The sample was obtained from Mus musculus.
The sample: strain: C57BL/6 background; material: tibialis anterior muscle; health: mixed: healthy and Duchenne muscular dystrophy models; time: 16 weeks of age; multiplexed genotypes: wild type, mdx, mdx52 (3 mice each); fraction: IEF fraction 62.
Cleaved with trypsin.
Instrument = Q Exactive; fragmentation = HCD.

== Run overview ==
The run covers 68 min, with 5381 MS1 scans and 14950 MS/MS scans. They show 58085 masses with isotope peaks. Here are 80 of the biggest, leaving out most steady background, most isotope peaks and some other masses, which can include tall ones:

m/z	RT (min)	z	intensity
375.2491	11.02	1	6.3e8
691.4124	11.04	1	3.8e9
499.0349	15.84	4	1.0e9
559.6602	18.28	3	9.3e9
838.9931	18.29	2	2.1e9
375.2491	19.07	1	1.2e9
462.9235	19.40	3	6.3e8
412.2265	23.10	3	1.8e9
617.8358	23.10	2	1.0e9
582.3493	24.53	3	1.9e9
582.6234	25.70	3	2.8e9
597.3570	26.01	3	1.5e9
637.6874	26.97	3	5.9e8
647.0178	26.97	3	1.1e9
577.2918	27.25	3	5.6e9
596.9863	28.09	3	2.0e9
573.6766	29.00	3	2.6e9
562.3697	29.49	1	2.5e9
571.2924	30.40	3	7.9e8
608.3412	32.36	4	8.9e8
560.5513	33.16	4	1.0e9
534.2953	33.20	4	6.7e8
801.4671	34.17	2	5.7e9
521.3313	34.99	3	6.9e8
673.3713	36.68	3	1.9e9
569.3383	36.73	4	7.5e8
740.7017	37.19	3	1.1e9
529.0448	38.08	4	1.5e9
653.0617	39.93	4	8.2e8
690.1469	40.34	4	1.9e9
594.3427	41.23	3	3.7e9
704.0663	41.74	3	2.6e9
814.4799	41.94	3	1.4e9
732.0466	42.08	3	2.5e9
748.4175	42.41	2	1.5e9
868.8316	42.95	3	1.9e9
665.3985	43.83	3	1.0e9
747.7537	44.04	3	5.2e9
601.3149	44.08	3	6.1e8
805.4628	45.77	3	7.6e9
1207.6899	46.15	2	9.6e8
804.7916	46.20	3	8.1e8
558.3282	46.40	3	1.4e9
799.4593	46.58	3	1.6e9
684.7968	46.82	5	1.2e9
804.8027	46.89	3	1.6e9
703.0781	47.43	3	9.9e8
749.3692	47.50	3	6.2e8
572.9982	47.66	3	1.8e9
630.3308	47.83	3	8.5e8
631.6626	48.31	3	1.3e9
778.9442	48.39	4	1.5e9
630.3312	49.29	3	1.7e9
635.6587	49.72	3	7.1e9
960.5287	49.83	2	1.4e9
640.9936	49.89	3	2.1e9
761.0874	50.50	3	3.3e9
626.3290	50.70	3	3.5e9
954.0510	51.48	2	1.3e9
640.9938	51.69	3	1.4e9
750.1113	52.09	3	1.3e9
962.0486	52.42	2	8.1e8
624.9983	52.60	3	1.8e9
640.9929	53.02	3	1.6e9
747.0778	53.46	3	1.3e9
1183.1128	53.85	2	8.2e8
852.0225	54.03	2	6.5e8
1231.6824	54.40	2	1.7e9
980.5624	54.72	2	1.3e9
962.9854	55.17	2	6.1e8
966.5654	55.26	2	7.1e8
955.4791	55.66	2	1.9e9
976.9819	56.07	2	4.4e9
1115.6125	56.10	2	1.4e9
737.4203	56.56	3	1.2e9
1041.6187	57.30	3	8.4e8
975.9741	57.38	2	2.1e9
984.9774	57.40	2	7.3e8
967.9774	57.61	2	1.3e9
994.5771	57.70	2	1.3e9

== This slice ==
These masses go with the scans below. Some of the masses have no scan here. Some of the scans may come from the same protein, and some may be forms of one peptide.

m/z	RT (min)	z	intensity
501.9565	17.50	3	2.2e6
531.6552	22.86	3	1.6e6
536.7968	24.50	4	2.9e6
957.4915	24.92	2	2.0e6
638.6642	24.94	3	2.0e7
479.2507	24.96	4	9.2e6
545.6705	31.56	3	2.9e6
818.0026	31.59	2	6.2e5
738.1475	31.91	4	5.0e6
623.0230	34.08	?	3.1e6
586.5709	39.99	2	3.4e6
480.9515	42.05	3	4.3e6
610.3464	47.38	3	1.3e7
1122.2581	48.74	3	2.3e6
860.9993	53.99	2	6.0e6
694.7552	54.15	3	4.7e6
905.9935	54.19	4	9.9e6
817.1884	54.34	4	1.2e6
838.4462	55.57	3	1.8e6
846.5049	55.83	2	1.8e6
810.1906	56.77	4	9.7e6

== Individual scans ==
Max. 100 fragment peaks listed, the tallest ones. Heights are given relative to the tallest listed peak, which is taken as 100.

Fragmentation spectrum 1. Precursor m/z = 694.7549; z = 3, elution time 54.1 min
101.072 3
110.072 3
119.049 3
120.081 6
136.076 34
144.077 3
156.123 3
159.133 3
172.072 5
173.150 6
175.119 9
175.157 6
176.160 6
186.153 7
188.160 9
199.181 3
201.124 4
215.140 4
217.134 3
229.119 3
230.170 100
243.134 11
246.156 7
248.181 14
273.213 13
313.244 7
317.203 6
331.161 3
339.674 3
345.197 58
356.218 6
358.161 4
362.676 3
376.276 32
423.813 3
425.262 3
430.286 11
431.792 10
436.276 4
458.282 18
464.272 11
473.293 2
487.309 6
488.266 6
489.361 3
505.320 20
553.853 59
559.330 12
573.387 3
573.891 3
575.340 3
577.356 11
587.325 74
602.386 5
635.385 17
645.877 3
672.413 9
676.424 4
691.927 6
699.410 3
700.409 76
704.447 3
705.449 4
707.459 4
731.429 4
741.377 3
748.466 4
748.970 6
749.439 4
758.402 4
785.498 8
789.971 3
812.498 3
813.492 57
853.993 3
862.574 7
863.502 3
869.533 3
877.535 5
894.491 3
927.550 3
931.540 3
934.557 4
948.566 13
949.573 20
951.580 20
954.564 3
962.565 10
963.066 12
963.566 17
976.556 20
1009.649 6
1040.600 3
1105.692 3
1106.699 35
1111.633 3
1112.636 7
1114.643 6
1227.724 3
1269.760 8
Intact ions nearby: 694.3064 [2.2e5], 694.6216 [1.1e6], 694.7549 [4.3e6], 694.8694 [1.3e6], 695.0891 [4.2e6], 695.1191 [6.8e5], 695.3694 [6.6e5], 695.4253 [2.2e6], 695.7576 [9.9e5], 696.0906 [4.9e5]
Assigned peaks: 376.276 [y1], 505.320 [y2], 862.574 [y3], 431.792 [y3++], 1009.649 [y4], 1106.699 [y5], 553.853 [y5++], 1269.760 [y6], 635.385 [y6++], 691.927 [y7++], 748.466 [y8++], 869.533 [y10++], 345.197 [b1], 458.282 [b2], 587.325 [b3], 700.409 [b4], 813.492 [b5], 976.556 [b6], 853.993 [b10++], 487.309 [y2-H2O], 317.203 [a1], 430.286 [a2], 559.330 [a3], 672.413 [a4], 785.498 [a5], 948.566 [a6], 215.140 [int(LE-CO)], 243.134 [int(LE)], 356.218 [int(LEL)], 602.386 [int(PFK(tmt))], 731.429 [int(PFK(tmt)E)], 120.081 [immonium F], 136.076 [immonium Y], 230.170 [whole tag], 748.970 [y8++ isotope]
Putative peptide: (tmt)-DLELLYPFK(tmt)EK(tmt)
How sure: 0.99
Also possible: nothing close

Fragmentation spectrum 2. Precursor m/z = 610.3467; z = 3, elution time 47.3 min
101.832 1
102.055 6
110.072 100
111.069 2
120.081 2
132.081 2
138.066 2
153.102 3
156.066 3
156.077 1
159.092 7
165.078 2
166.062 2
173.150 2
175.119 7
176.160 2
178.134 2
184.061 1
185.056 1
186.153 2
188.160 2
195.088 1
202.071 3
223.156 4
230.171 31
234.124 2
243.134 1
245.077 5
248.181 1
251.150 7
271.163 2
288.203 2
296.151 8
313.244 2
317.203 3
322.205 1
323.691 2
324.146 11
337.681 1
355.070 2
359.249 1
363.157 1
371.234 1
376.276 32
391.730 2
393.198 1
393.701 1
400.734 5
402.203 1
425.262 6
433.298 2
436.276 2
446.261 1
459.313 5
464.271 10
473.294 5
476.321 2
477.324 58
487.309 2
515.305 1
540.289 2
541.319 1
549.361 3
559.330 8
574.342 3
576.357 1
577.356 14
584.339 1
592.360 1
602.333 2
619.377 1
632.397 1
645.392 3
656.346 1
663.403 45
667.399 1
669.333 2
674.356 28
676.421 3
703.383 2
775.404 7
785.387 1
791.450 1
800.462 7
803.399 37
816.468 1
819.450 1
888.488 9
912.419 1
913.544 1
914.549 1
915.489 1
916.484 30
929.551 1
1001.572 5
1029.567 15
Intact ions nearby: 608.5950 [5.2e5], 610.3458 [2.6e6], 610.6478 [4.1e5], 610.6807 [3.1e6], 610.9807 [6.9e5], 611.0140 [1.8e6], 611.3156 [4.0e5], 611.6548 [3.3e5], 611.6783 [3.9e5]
Assigned peaks: 376.276 [y1], 477.324 [y2], 663.403 [y3], 800.462 [y4], 400.734 [y4++], 913.544 [y5], 559.330 [b2], 674.356 [b3], 337.681 [b3++], 803.399 [b4], 402.203 [b4++], 916.484 [b5], 1029.567 [b6], 359.249 [y1-NH3], 459.313 [y2-H2O], 645.392 [y3-H2O], 323.691 [y3-NH3++], 391.730 [y4-H2O++], 541.319 [b2-H2O], 271.163 [b2-H2O++], 656.346 [b3-H2O], 785.387 [b4-H2O], 393.198 [b4-H2O++], 775.404 [a4], 888.488 [a5], 1001.572 [a6], 223.156 [int(LH-CO)], 243.134 [int(EL)], 245.077 [int(DE)], 251.150 [int(LH)], 296.151 [int(HW-CO)], 324.146 [int(HW)], 102.055 [immonium E], 110.072 [immonium H], 159.092 [immonium W], 230.171 [whole tag], 914.549 [y5 isotope]
Putative peptide: (tmt)-TK(succ)DELLHWTK(tmt)
How sure: 0.90
Also possible: nothing close

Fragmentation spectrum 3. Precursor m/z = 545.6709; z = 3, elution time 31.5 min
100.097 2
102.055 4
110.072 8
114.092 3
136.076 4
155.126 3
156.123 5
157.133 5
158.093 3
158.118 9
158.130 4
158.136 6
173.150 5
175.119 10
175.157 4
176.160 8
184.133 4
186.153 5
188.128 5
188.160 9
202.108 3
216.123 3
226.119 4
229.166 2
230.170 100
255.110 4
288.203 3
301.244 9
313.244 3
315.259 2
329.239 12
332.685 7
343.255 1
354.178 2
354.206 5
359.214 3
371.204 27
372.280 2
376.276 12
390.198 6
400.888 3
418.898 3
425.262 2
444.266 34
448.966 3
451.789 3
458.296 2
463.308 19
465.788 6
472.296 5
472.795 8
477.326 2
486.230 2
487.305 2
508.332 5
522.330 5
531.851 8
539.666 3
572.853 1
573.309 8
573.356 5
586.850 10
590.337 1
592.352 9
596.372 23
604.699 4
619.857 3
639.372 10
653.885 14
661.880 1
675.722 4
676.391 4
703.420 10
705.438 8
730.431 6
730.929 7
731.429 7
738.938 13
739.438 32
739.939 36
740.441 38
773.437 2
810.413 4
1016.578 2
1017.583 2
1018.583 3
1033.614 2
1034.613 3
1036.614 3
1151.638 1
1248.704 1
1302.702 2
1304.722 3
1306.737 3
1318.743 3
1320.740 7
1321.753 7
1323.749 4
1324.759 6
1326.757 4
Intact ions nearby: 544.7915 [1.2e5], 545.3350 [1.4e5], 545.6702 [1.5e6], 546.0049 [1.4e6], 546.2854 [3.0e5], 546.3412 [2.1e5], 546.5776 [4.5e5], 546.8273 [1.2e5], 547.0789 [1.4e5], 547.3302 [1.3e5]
Assigned peaks: 376.276 [y1], 463.308 [y2], 592.352 [y3], 705.438 [y4], 531.851 [y5++], 596.372 [y6++], 653.885 [y7++], 329.239 [b1], 444.266 [b2], 573.309 [b3], 465.788 [b4++], 522.330 [b5++], 586.850 [b6++], 301.244 [a1], 539.666 [prec-H2O+++], 102.055 [immonium E], 230.170 [whole tag]
Putative peptide: (tmt)-VDEK(tmt)LESK(tmt)
How sure: 0.99
Also possible: nothing close

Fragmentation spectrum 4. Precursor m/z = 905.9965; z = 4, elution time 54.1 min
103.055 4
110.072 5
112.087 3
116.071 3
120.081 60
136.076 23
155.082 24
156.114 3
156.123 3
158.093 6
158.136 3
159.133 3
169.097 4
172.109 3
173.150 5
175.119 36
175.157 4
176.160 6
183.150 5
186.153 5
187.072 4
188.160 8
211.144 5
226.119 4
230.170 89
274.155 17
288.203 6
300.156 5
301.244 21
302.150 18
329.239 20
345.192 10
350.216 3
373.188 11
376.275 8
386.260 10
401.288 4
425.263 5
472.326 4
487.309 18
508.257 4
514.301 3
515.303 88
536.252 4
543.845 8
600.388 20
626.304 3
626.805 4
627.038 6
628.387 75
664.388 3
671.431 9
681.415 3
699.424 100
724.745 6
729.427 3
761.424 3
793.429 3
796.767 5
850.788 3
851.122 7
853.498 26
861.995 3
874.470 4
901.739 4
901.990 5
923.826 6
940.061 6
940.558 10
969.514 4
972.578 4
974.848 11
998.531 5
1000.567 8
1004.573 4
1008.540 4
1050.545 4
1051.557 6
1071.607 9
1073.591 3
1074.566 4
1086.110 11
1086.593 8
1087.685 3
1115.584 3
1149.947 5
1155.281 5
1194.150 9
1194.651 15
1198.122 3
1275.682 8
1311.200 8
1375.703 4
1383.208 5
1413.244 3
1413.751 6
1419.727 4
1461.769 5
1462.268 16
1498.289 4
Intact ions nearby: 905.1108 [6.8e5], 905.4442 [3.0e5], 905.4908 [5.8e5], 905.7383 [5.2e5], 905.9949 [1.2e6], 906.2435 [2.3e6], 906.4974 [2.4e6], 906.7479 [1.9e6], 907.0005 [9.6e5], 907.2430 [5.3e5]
Assigned peaks: 175.119 [y1], 288.203 [y2], 401.288 [y3], 472.326 [y4], 600.388 [y5], 729.427 [y6], 543.845 [y7++], 761.424 [y10++], 940.061 [y11++], 627.038 [y11+++], 1004.573 [y12++], 1086.110 [y13++], 1194.150 [y15++], 1275.682 [y16++], 850.788 [y16+++], 1311.200 [y17++], 874.470 [y17+++], 1413.244 [y19++], 1461.769 [y20++], 974.848 [y20+++], 998.531 [y21+++], 329.239 [b1], 386.260 [b2], 515.303 [b3], 628.387 [b4], 699.424 [b5], 853.498 [b7], 1000.567 [b8], 1071.607 [b9], 158.093 [y1-NH3], 681.415 [b5-H2O], 301.244 [a1], 487.309 [a3], 671.431 [a5], 972.578 [a8], 901.739 [prec-NH3++++], 155.082 [int(PG)], 169.097 [int(AP)], 187.072 [int(GE)], 226.119 [int(APG)], 300.156 [int(GEI)], 302.150 [int(PGF)], 373.188 [int(APGF)], 536.252 [int(PGFAY)], 664.388 [int(YE(me)K(tmt))], 793.429 [int(K(tmt)EYE(me))], 112.087 [immonium R-NH3], 120.081 [immonium F], 136.076 [immonium Y], 230.170 [whole tag], 851.122 [y16+++ isotope], 901.990 [prec-NH3++++ isotope], 940.558 [y11++ isotope], 1194.651 [y15++ isotope], 1413.751 [y19++ isotope], 1462.268 [y20++ isotope]
Putative peptide: (tmt)-VGEIAPGFAYSEYEK(tmt)EYE(me)K(tmt)EQALIR
How sure: 0.45
Also possible: (tmt)-VGEIAPGFAYSEYEK(tmt)E(me)YEK(tmt)EQALIR, 0.40; another sequence or form, 0.15
The fragments leave the site open.

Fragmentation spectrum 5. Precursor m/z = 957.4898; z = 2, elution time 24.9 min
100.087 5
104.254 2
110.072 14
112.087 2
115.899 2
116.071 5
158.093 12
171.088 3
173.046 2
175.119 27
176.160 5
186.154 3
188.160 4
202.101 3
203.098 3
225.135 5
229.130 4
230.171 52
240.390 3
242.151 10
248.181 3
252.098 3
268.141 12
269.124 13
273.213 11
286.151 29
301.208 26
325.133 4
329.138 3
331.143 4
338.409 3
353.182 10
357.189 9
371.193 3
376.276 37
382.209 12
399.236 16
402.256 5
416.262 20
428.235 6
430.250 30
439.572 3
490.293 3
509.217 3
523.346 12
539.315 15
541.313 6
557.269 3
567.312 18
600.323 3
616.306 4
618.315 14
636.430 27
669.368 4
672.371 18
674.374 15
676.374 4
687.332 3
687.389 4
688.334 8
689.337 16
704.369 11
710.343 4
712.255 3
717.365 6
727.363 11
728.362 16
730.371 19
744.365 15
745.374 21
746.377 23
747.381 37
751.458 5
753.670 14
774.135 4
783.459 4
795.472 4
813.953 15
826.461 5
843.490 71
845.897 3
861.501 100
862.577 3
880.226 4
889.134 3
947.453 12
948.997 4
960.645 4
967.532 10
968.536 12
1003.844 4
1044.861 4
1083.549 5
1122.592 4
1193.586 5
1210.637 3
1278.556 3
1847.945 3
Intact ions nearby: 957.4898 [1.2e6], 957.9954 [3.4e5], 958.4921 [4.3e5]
Assigned peaks: 376.276 [y1], 523.346 [y2], 636.430 [y3], 751.458 [y4], 967.532 [y6], 301.208 [b1], 430.250 [b2], 567.312 [b3], 704.369 [b4], 947.453 [b6], 1278.556 [b9], 1193.586 [y8-NH3], 273.213 [a1], 402.256 [a2], 539.315 [a3], 676.374 [a4], 110.072 [immonium H], 230.171 [whole tag], 968.536 [y6 isotope]
Putative peptide: (tmt)-AEHHQDSEDLFK(tmt)
How sure: 0.99
Also possible: nothing close

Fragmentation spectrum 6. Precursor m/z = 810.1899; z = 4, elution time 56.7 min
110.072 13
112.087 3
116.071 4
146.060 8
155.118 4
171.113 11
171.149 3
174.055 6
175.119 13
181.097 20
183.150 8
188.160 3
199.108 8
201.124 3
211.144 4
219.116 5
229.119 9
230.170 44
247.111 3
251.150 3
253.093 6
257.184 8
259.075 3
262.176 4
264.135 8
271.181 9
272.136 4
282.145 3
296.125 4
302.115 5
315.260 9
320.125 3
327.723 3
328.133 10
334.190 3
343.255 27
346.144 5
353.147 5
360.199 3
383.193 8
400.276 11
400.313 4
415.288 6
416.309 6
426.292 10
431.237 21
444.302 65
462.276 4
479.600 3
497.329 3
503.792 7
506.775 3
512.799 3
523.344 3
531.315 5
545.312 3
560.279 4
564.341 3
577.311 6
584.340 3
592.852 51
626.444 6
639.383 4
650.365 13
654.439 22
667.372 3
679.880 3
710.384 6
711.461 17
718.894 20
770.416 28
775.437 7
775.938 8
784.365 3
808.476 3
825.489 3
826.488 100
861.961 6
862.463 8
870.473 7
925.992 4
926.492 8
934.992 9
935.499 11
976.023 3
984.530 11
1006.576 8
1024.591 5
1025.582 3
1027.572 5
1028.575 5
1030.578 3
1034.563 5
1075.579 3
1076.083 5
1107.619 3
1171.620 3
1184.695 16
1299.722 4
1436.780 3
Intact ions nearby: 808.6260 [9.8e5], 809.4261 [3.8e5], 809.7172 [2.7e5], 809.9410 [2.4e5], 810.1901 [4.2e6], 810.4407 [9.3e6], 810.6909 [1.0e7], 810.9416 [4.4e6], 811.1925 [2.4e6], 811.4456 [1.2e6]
Assigned peaks: 175.119 [y1], 360.199 [y3], 431.237 [y4], 560.279 [y5], 770.416 [y7], 564.341 [y8++], 1184.695 [y9], 592.852 [y9++], 1299.722 [y10], 650.365 [y10++], 1436.780 [y11], 718.894 [y11++], 479.600 [y11+++], 775.437 [y12++], 870.473 [y13++], 934.992 [y14++], 984.530 [y15++], 343.255 [b1], 444.302 [b2], 654.439 [b4], 711.461 [b5], 826.488 [b6], 1024.591 [b8], 1171.620 [b9], 272.136 [y2-NH3], 584.340 [y9-NH3++], 710.384 [y11-NH3++], 861.961 [y13-NH3++], 925.992 [y14-H2O++], 976.023 [y15-NH3++], 426.292 [b2-H2O], 523.344 [b3-H2O], 808.476 [b6-H2O], 1006.576 [b8-H2O], 1107.619 [b9-CH4SO], 315.260 [a1], 416.309 [a2], 626.444 [a4], 171.113 [int(IG)], 181.097 [int(TP-H2O)], 183.150 [int(PI-CO)], 199.108 [int(TP)], 201.124 [int(VE-CO)], 211.144 [int(PI)], 219.116 [int(M(ox)V-CO)], 229.119 [int(VE)], 247.111 [int(M(ox)V)], 251.150 [int(LH)], 253.093 [int(HD)], 302.115 [int(EW(kyn)-H2O)], 320.125 [int(EW(kyn))], 328.133 [int(PTM(ox)-H2O)], 346.144 [int(PTM(ox))], 383.193 [int(PIGD)], 415.288 [int(GK(tmt))], 667.372 [int(HDGK(tmt))], 110.072 [immonium H], 112.087 [immonium R-NH3], 230.170 [whole tag], 775.938 [y12++ isotope], 862.463 [y13-NH3++ isotope], 935.499 [y14++ isotope]
Putative peptide: (tmt)-LTPIGDPTM(ox)VVEW(kyn)LHDGK(tmt)PLEAANR
How sure: 0.90
Also possible: nothing close

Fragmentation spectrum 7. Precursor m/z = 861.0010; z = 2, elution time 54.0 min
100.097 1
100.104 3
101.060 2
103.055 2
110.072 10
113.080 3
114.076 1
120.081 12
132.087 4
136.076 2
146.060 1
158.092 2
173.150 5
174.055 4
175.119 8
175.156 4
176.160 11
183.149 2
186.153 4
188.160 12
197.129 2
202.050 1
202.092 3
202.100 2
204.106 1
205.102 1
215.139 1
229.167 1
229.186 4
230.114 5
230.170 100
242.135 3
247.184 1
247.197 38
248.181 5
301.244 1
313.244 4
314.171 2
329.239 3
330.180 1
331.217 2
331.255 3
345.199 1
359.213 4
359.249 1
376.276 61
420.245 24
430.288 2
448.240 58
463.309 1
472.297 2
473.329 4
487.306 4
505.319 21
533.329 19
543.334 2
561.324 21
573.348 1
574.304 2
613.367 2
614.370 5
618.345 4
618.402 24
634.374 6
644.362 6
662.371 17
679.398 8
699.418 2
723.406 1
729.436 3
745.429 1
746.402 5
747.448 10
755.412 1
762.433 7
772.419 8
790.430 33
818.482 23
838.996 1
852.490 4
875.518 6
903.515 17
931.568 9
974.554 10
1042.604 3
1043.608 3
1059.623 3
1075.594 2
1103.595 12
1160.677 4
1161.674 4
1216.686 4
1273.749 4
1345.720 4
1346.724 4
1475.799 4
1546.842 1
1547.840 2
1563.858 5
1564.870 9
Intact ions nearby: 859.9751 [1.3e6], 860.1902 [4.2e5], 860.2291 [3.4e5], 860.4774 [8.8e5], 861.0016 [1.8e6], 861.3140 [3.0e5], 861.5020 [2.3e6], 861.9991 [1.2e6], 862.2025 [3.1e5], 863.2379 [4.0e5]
Assigned peaks: 376.276 [y1], 505.319 [y2], 618.402 [y3], 747.448 [y4], 818.482 [y5], 931.568 [y6], 1059.623 [y7], 1160.677 [y8], 1273.749 [y9], 448.240 [b1], 561.324 [b2], 662.371 [b3], 790.430 [b4], 903.515 [b5], 974.554 [b6], 1103.595 [b7], 1216.686 [b8], 1345.720 [b9], 359.249 [y1-NH3], 487.306 [y2-H2O], 729.436 [y4-H2O], 1042.604 [y7-NH3], 644.362 [b3-H2O], 772.419 [b4-H2O], 420.245 [a1], 533.329 [a2], 634.374 [a3], 762.433 [a4], 875.518 [a5], 1075.594 [a7], 852.490 [prec-NH3++], 197.129 [int(LT-H2O)], 215.139 [int(LT)], 230.114 [int(TQ)], 314.171 [int(IAE)], 230.170 [whole tag], 1043.608 [y7-NH3 isotope], 1161.674 [y8 isotope], 1346.724 [b9 isotope]
Putative peptide: (tmt)-W(diox)LTQIAELEK(tmt)
How sure: 0.90
Also possible: nothing close

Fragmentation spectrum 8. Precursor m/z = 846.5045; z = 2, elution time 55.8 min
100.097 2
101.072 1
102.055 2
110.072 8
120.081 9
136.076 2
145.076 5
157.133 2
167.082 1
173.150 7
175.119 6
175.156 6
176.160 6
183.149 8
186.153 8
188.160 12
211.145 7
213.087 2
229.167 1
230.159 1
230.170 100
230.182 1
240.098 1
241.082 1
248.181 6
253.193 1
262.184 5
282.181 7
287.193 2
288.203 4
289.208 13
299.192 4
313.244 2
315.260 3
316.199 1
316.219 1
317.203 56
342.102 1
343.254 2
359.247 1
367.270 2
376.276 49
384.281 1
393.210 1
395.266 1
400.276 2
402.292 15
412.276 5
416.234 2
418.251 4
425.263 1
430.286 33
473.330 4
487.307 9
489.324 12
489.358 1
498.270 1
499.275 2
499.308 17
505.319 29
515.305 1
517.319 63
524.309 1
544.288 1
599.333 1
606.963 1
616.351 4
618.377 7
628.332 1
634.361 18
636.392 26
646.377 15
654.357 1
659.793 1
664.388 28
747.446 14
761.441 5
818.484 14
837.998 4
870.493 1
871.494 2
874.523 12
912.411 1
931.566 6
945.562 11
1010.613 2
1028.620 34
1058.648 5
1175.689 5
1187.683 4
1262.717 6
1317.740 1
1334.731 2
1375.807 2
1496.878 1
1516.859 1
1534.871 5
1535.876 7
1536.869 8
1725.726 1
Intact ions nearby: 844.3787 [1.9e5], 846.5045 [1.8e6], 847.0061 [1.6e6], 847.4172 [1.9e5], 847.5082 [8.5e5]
Assigned peaks: 376.276 [y1], 505.319 [y2], 634.361 [y3], 747.446 [y4], 818.484 [y5], 931.566 [y6], 1028.620 [y7], 1175.689 [y8], 1262.717 [y9], 1375.807 [y10], 317.203 [b1], 430.286 [b2], 517.319 [b3], 664.388 [b4], 761.441 [b5], 874.523 [b6], 945.562 [b7], 1058.648 [b8], 1187.683 [b9], 359.247 [y1-NH3], 487.307 [y2-H2O], 616.351 [y3-H2O], 1010.613 [y7-H2O], 412.276 [b2-H2O], 499.308 [b3-H2O], 646.377 [b4-H2O], 289.208 [a1], 402.292 [a2], 489.324 [a3], 636.392 [a4], 837.998 [prec-NH3++], 183.149 [int(PL-CO)], 211.145 [int(PL)], 282.181 [int(PLA)], 395.266 [int(PLAL)], 524.309 [int(PLALE)], 102.055 [immonium E], 120.081 [immonium F], 230.170 [whole tag]
Putative peptide: (tmt)-SLSFPLALEEK(tmt)
How sure: 0.99
Also possible: nothing close

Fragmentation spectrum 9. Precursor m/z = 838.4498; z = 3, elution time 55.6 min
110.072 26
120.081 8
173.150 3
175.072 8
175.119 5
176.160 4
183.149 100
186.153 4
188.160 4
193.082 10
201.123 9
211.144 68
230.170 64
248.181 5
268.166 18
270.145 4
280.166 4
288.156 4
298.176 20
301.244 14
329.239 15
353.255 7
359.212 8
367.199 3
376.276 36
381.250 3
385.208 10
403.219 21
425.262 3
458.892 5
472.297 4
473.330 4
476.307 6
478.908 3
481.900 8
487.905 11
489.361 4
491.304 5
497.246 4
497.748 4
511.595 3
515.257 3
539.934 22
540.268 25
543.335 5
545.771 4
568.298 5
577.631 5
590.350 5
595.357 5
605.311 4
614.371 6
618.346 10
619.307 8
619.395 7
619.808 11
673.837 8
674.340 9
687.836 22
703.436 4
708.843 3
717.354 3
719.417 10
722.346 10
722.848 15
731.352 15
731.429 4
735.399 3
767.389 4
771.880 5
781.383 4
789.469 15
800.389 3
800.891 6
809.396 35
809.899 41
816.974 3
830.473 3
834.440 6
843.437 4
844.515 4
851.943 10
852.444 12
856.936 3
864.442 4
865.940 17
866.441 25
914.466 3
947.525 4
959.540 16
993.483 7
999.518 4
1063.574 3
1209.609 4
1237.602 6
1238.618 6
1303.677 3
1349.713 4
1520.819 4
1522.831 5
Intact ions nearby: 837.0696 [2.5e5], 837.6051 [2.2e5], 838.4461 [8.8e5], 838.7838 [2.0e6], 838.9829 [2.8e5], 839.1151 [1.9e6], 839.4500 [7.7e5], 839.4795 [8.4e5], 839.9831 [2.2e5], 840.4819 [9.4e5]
Assigned peaks: 193.082 [y2], 403.219 [y4], 735.399 [b4], 864.442 [b5], 993.483 [b6], 497.246 [b6++], 545.771 [b7++], 1237.602 [b8], 619.307 [b8++], 687.836 [b9++], 731.352 [b10++], 809.396 [b12++], 865.940 [b13++], 914.466 [b14++], 999.518 [b16++], 175.072 [y2-H2O], 288.156 [y3-H2O], 385.208 [y4-H2O], 722.346 [b10-H2O++], 771.880 [b11-H2O++], 800.389 [b12-H2O++], 800.891 [b12-NH3++], 856.936 [b13-H2O++], 1209.609 [a8], 268.166 [int(GLP)], 280.166 [int(PLS-H2O)], 298.176 [int(PLS)], 381.250 [int(GLPI)], 110.072 [immonium H], 120.081 [immonium F], 230.170 [whole tag], 497.748 [b6++ isotope], 619.808 [b8++ isotope], 722.848 [b10-H2O++ isotope], 809.899 [b12++ isotope], 866.441 [b13++ isotope]
Putative peptide: (tmt)-YRGEEEPFHSVGLPIGLPLSS
How sure: 0.99
Also possible: nothing close

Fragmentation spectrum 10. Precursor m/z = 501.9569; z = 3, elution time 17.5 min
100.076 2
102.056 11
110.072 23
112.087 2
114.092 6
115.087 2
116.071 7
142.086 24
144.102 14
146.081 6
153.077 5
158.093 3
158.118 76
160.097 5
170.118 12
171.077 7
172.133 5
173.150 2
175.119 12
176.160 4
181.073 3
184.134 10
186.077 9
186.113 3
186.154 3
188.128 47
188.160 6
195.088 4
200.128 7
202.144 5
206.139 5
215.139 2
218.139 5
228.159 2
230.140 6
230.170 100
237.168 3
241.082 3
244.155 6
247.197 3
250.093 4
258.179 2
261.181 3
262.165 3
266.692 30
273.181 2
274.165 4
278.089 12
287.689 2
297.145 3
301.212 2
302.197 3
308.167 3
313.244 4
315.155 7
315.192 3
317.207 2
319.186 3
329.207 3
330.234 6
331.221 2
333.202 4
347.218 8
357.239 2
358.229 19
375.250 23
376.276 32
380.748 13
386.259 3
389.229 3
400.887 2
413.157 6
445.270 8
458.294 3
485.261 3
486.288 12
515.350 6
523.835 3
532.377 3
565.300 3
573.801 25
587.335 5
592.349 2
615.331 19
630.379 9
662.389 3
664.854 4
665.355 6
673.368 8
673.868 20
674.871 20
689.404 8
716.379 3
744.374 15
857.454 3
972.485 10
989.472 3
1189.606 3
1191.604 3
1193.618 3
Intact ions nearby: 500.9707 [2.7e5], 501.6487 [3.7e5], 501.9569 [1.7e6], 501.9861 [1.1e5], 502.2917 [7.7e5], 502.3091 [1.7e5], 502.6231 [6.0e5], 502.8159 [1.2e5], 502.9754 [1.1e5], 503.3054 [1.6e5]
Assigned peaks: 376.276 [y1], 532.377 [y2], 266.692 [y2++], 380.748 [y4++], 445.270 [y5++], 358.229 [b1], 486.288 [b2], 615.331 [b3], 744.374 [b4], 857.454 [b5], 972.485 [b6], 515.350 [y2-NH3], 258.179 [y2-NH3++], 630.379 [y3-NH3], 330.234 [a1], 458.294 [a2], 587.335 [a3], 716.379 [a4], 102.056 [immonium E], 112.087 [immonium R-NH3], 230.170 [whole tag]
Putative peptide: (tmt)-QQEELDRK(tmt)
How sure: 0.99
Also possible: nothing close

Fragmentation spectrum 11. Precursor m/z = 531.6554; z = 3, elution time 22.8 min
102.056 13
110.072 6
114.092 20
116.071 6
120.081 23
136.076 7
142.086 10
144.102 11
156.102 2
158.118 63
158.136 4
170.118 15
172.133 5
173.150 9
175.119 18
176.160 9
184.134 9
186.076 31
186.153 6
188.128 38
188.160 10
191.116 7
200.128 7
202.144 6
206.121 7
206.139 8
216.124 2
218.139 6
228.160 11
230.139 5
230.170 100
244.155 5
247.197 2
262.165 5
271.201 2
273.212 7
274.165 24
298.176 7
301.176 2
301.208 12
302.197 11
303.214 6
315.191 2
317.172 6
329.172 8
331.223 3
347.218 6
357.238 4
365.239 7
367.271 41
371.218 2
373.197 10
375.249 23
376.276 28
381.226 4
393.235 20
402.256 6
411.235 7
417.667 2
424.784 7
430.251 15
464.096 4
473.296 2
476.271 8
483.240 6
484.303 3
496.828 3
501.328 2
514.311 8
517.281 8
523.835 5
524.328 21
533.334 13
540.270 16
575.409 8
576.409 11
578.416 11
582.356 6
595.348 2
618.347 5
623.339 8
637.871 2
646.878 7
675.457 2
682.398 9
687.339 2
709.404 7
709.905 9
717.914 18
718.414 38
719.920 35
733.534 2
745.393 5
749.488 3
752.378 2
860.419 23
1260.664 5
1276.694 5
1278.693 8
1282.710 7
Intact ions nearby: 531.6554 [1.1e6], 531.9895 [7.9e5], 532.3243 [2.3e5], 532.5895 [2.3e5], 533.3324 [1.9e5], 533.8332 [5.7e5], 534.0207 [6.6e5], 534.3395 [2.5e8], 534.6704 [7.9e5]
Assigned peaks: 376.276 [y1], 733.534 [y2], 367.271 [y2++], 424.784 [y3++], 582.356 [y6++], 646.878 [y7++], 301.208 [b1], 430.251 [b2], 517.281 [b3], 745.393 [b5], 860.419 [b6], 637.871 [y7-H2O++], 273.212 [a1], 402.256 [a2], 102.056 [immonium E], 230.170 [whole tag]
Putative peptide: (tmt)-AESVEDK(tmt)K(tmt)
How sure: 0.99
Also possible: nothing close

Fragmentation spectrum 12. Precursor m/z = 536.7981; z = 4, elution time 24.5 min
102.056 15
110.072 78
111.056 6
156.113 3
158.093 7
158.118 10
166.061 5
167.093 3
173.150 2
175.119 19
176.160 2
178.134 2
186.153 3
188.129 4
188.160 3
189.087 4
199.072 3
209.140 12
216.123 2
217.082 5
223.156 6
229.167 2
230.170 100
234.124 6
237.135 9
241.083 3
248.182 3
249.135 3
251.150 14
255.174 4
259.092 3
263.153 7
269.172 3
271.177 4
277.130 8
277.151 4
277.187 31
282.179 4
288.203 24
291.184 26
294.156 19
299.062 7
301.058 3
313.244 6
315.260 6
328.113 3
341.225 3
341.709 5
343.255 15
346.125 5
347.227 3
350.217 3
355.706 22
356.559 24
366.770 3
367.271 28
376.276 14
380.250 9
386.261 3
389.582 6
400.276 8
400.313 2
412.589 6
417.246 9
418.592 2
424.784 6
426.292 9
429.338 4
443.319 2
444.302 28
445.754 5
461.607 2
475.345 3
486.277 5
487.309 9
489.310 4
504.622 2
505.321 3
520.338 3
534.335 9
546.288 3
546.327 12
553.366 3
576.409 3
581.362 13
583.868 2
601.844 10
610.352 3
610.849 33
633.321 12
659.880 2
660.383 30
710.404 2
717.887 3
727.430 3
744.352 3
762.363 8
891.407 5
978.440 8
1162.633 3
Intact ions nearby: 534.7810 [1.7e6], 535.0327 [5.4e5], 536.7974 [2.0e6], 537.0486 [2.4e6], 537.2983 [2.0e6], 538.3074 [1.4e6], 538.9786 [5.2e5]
Assigned peaks: 175.119 [y1], 288.203 [y2], 417.246 [y3], 546.288 [y4], 633.321 [y5], 762.363 [y6], 891.407 [y7], 978.440 [y8], 717.887 [y10++], 343.255 [b1], 444.302 [b2], 581.362 [b3], 291.184 [b3++], 710.404 [b4], 355.706 [b4++], 534.335 [b5++], 356.559 [b5+++], 583.868 [b6++], 389.582 [b6+++], 418.592 [b7+++], 461.607 [b8+++], 504.622 [b9+++], 158.093 [y1-NH3], 271.177 [y2-NH3], 744.352 [y6-H2O], 426.292 [b2-H2O], 282.179 [b3-H2O++], 315.260 [a1], 553.366 [a3], 328.113 [int(SEE-H2O)], 346.125 [int(SEE)], 102.056 [immonium E], 110.072 [immonium H], 230.170 [whole tag]
Putative peptide: (tmt)-ITHEK(tmt)VSEESEELR
How sure: 0.99
Also possible: nothing close

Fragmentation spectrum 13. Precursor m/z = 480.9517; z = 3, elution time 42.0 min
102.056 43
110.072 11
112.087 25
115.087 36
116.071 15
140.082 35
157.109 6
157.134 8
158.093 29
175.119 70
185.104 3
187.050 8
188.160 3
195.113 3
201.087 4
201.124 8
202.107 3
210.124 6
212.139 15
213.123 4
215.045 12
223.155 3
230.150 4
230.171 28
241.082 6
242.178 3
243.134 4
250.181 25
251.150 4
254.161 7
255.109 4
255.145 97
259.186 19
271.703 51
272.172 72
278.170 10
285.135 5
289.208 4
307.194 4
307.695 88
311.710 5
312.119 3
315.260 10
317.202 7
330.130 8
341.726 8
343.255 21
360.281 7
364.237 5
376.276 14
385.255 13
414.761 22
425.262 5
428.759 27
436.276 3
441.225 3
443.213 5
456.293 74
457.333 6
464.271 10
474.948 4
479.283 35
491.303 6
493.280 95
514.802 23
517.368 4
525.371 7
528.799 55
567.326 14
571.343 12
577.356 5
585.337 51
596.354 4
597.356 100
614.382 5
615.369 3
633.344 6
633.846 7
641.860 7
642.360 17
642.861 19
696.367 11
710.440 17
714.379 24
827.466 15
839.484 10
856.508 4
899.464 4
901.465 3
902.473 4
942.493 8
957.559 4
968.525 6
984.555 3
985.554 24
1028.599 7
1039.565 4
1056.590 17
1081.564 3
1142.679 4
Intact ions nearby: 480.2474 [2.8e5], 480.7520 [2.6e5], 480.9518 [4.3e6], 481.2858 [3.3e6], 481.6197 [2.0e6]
Assigned peaks: 175.119 [y1], 272.172 [y2], 385.255 [y3], 456.293 [y4], 585.337 [y5], 714.379 [y6], 827.466 [y7], 942.493 [y8], 343.255 [b1], 250.181 [b2++], 614.382 [b3], 307.695 [b3++], 364.237 [b4++], 856.508 [b5], 428.759 [b5++], 985.554 [b6], 493.280 [b6++], 1056.590 [b7], 528.799 [b7++], 157.109 [y1-H2O], 158.093 [y1-NH3], 254.161 [y2-H2O], 255.145 [y2-NH3], 567.326 [y5-H2O], 696.367 [y6-H2O], 1081.564 [y9-NH3], 597.356 [b3-NH3], 710.440 [b4-NH3], 839.484 [b5-NH3], 968.525 [b6-NH3], 1039.565 [b7-NH3], 315.260 [a1], 957.559 [a6], 1028.599 [a7], 474.948 [prec-H2O+++], 201.087 [int(EA)], 243.134 [int(IE)], 312.119 [int(EEA-H2O)], 330.130 [int(EEA)], 443.213 [int(IEEA)], 102.056 [immonium E], 112.087 [immonium R-NH3], 230.171 [whole tag]
Putative peptide: (tmt)-IRDIEEAIPR
How sure: 0.99
Also possible: nothing close

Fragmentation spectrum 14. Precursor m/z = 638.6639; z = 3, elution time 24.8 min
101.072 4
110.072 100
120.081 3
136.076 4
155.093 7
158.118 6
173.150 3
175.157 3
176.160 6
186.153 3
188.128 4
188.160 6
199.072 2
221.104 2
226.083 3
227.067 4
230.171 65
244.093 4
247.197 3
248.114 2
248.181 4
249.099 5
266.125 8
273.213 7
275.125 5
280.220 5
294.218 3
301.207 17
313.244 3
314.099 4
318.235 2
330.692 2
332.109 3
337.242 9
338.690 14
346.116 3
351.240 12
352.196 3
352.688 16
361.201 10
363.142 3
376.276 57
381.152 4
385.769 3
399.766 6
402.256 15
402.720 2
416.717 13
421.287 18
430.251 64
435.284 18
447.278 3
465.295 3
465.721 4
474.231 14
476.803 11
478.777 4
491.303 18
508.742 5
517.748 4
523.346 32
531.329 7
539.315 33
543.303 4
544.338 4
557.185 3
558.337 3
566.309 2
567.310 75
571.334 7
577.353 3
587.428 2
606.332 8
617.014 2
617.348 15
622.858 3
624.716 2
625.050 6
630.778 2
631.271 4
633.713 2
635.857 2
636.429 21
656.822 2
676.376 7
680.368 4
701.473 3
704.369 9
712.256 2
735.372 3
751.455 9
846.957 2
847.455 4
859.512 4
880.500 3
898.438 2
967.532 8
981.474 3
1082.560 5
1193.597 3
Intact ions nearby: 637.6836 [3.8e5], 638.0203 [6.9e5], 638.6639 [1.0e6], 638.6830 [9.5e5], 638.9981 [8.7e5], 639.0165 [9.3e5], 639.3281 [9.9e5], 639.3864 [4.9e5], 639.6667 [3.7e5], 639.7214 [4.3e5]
Same neutral mass as scan 5, at another charge and at about the same time. Shared peaks include that scan's b2, b3, b4, y1, y2, y3, y4 and y6.
Assigned peaks: 376.276 [y1], 523.346 [y2], 636.429 [y3], 751.455 [y4], 880.500 [y5], 967.532 [y6], 1082.560 [y7], 301.207 [b1], 430.251 [b2], 567.310 [b3], 704.369 [b4], 352.688 [b4++], 416.717 [b5++], 474.231 [b6++], 517.748 [b7++], 1193.597 [y8-NH3], 465.721 [b6-NH3++], 508.742 [b7-H2O++], 630.778 [b9-H2O++], 631.271 [b9-NH3++], 273.213 [a1], 402.256 [a2], 539.315 [a3], 676.376 [a4], 244.093 [int(QD)], 266.125 [int(HQ)], 275.125 [int(HH)], 314.099 [int(DSE-H2O)], 332.109 [int(DSE)], 381.152 [int(HQD)], 101.072 [immonium Q], 110.072 [immonium H], 120.081 [immonium F], 230.171 [whole tag]
Putative peptide: (tmt)-AEHHQDSEDLFK(tmt)
How sure: 0.99
Also possible: nothing close

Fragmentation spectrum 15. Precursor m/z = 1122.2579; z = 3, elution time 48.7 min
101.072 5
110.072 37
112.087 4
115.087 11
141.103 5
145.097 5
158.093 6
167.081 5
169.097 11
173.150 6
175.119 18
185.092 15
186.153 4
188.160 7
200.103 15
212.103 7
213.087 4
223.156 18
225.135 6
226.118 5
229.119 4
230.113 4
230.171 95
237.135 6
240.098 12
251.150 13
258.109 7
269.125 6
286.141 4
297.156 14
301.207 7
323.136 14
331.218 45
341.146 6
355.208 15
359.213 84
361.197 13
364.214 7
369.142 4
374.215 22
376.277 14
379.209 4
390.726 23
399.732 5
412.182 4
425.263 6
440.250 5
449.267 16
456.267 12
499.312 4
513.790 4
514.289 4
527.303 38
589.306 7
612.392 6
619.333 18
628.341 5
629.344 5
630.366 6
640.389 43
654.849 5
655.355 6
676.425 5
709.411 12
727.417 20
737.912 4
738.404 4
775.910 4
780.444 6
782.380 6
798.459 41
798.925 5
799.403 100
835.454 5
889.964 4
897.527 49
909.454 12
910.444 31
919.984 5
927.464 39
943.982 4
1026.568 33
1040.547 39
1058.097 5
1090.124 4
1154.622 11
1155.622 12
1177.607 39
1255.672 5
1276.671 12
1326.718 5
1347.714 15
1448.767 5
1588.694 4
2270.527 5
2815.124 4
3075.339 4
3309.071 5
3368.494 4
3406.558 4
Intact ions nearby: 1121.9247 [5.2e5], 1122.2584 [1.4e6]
Assigned peaks: 175.119 [y1], 374.215 [y3], 799.403 [y7], 927.464 [y8], 1040.547 [y9], 1177.607 [y10], 589.306 [y10++], 1276.671 [y11], 1347.714 [y12], 1448.767 [y13], 359.213 [b1], 456.267 [b2], 527.303 [b3], 640.389 [b4], 727.417 [b5], 798.459 [b6], 897.527 [b7], 1026.568 [b8], 1154.622 [b9], 1255.672 [b10], 1326.718 [b11], 158.093 [y1-NH3], 782.380 [y7-NH3], 909.454 [y8-H2O], 910.444 [y8-NH3], 709.411 [b5-H2O], 780.444 [b6-H2O], 331.218 [a1], 499.312 [a3], 612.392 [a4], 141.103 [int(PA-CO)], 169.097 [int(PA)], 200.103 [int(AQ)], 212.103 [int(QT-H2O)], 223.156 [int(HI-CO)], 226.118 [int(QP)], 229.119 [int(VE)], 230.113 [int(QT)], 237.135 [int(VH)], 240.098 [int(EQ-H2O)], 251.150 [int(HI)], 258.109 [int(EQ)], 297.156 [int(QPA)], 379.209 [int(HIQ)], 440.250 [int(PAISA)], 101.072 [immonium Q], 110.072 [immonium H], 112.087 [immonium R-NH3], 230.171 [whole tag], 1155.622 [b9 isotope]
Putative peptide: (tmt)-EPAISAVEQTAQ(deam)RTTTTAVHIQPAQEQAR isolated at M+2
How sure: 0.75
Also possible: (tmt)-EPAISAVEQTAQRTTTTAVHIQPAQEQAR isolated at M+3, 0.15
The 1 Da shift has two readings: isotope or deamidation.

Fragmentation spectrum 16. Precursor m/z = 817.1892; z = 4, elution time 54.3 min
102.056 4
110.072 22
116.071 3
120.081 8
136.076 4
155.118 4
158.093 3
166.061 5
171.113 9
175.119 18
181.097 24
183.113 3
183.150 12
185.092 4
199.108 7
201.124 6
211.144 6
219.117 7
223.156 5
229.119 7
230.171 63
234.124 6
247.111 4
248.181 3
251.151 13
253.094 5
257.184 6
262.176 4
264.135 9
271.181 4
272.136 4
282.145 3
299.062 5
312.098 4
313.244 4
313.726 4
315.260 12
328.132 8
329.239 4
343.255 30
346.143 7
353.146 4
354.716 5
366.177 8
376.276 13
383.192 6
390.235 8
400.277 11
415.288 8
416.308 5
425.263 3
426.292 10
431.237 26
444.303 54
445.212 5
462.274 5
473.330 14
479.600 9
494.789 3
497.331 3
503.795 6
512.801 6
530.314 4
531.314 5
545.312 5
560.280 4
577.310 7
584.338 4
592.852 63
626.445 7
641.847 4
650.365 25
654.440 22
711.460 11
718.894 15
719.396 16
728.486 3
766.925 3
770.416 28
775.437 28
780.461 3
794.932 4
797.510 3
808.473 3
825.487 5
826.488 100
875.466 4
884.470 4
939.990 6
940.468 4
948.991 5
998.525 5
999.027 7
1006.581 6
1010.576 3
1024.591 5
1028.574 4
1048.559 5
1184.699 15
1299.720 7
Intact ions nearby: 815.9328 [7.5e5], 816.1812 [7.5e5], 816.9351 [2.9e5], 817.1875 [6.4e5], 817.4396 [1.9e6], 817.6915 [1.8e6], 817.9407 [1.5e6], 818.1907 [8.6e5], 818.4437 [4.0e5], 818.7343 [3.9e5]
Against scan 6, this peptide measures about 28.00 Da heavier. Shared peaks include scan 6's y7, y9, y9++, y10, y10++, y11++, y11+++ and y12++. Moved by the same mass, divided by the ion's charge: scan 6's y13++ to 884.470, y14++ to 948.991, y15++ to 998.525.
Assigned peaks: 175.119 [y1], 431.237 [y4], 560.280 [y5], 770.416 [y7], 1184.699 [y9], 592.852 [y9++], 1299.720 [y10], 650.365 [y10++], 718.894 [y11++], 479.600 [y11+++], 775.437 [y12++], 884.470 [y13++], 948.991 [y14++], 998.525 [y15++], 343.255 [b1], 444.303 [b2], 654.440 [b4], 711.460 [b5], 826.488 [b6], 1024.591 [b8], 158.093 [y1-NH3], 272.136 [y2-NH3], 584.338 [y9-NH3++], 641.847 [y10-NH3++], 766.925 [y12-NH3++], 875.466 [y13-H2O++], 939.990 [y14-H2O++], 426.292 [b2-H2O], 808.473 [b6-H2O], 1006.581 [b8-H2O], 315.260 [a1], 416.308 [a2], 626.445 [a4], 171.113 [int(IG)], 181.097 [int(TP-H2O)], 183.150 [int(PI-CO)], 199.108 [int(TP)], 201.124 [int(VE-CO)], 211.144 [int(PI)], 219.117 [int(M(ox)V-CO)], 223.156 [int(LH-CO)], 229.119 [int(VE)], 247.111 [int(M(ox)V)], 251.151 [int(LH)], 253.094 [int(HD)], 328.132 [int(PTM(ox)-H2O)], 346.143 [int(PTM(ox))], 366.177 [int(LHD)], 383.192 [int(PIGD)], 415.288 [int(GK(tmt))], 445.212 [int(PTM(ox)V)], 530.314 [int(DGK(tmt))], 102.056 [immonium E], 110.072 [immonium H], 230.171 [whole tag], 719.396 [y11++ isotope], 999.027 [y15++ isotope]
Putative peptide: (tmt)-LTPIGDPTM(ox)VVEW(diox)LHDGK(tmt)PLEAANR
How sure: 0.90
Also possible: nothing close

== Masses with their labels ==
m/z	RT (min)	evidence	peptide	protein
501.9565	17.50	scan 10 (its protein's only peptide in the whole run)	(tmt)-QQEELDRK(tmt)	Scamp2 (rests on one peptide)
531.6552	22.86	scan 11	(tmt)-AESVEDK(tmt)K(tmt)	a variant or close relative of Ttn
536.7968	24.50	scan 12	(tmt)-ITHEK(tmt)VSEESEELR	Ttn
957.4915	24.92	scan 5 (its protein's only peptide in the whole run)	(tmt)-AEHHQDSEDLFK(tmt)	Sun2 (rests on one peptide)
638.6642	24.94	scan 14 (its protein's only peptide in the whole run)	(tmt)-AEHHQDSEDLFK(tmt)	Sun2 (rests on one peptide)
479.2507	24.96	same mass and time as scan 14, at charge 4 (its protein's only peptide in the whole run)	(tmt)-AEHHQDSEDLFK(tmt)	Sun2 (rests on one peptide)
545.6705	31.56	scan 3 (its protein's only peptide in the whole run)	(tmt)-VDEK(tmt)LESK(tmt)	Nemf (rests on one peptide)
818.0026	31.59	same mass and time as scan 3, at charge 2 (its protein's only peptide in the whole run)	(tmt)-VDEK(tmt)LESK(tmt)	Nemf (rests on one peptide)
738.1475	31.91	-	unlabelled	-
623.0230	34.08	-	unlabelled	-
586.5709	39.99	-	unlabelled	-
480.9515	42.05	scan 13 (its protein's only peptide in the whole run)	(tmt)-IRDIEEAIPR	Wls (rests on one peptide)
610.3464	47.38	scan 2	(tmt)-TK(succ)DELLHWTK(tmt)	Ttn
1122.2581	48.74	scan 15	(tmt)-EPAISAVEQTAQ(deam)RTTTTAVHIQPAQEQAR isolated at M+2 (uncertain)	Ttn
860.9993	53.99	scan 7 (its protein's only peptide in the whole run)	(tmt)-W(diox)LTQIAELEK(tmt)	Hip1 (rests on one peptide)
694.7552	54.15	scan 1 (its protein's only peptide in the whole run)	(tmt)-DLELLYPFK(tmt)EK(tmt)	Ephx1 (rests on one peptide)
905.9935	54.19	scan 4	(tmt)-VGEIAPGFAYSEYEK(tmt)EYE(me)K(tmt)EQALIR (site uncertain)	Ttn
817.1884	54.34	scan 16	(tmt)-LTPIGDPTM(ox)VVEW(diox)LHDGK(tmt)PLEAANR	Ttn
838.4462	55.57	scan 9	(tmt)-YRGEEEPFHSVGLPIGLPLSS	Myom2
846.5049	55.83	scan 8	(tmt)-SLSFPLALEEK(tmt)	Ttn
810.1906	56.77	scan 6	(tmt)-LTPIGDPTM(ox)VVEW(kyn)LHDGK(tmt)PLEAANR	Ttn

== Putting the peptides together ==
- Scans 2, 4, 6, 8, 11, 12, 15 and 16: 7 peptides of Titin (Ttn, A2ASS6) or of its close relatives.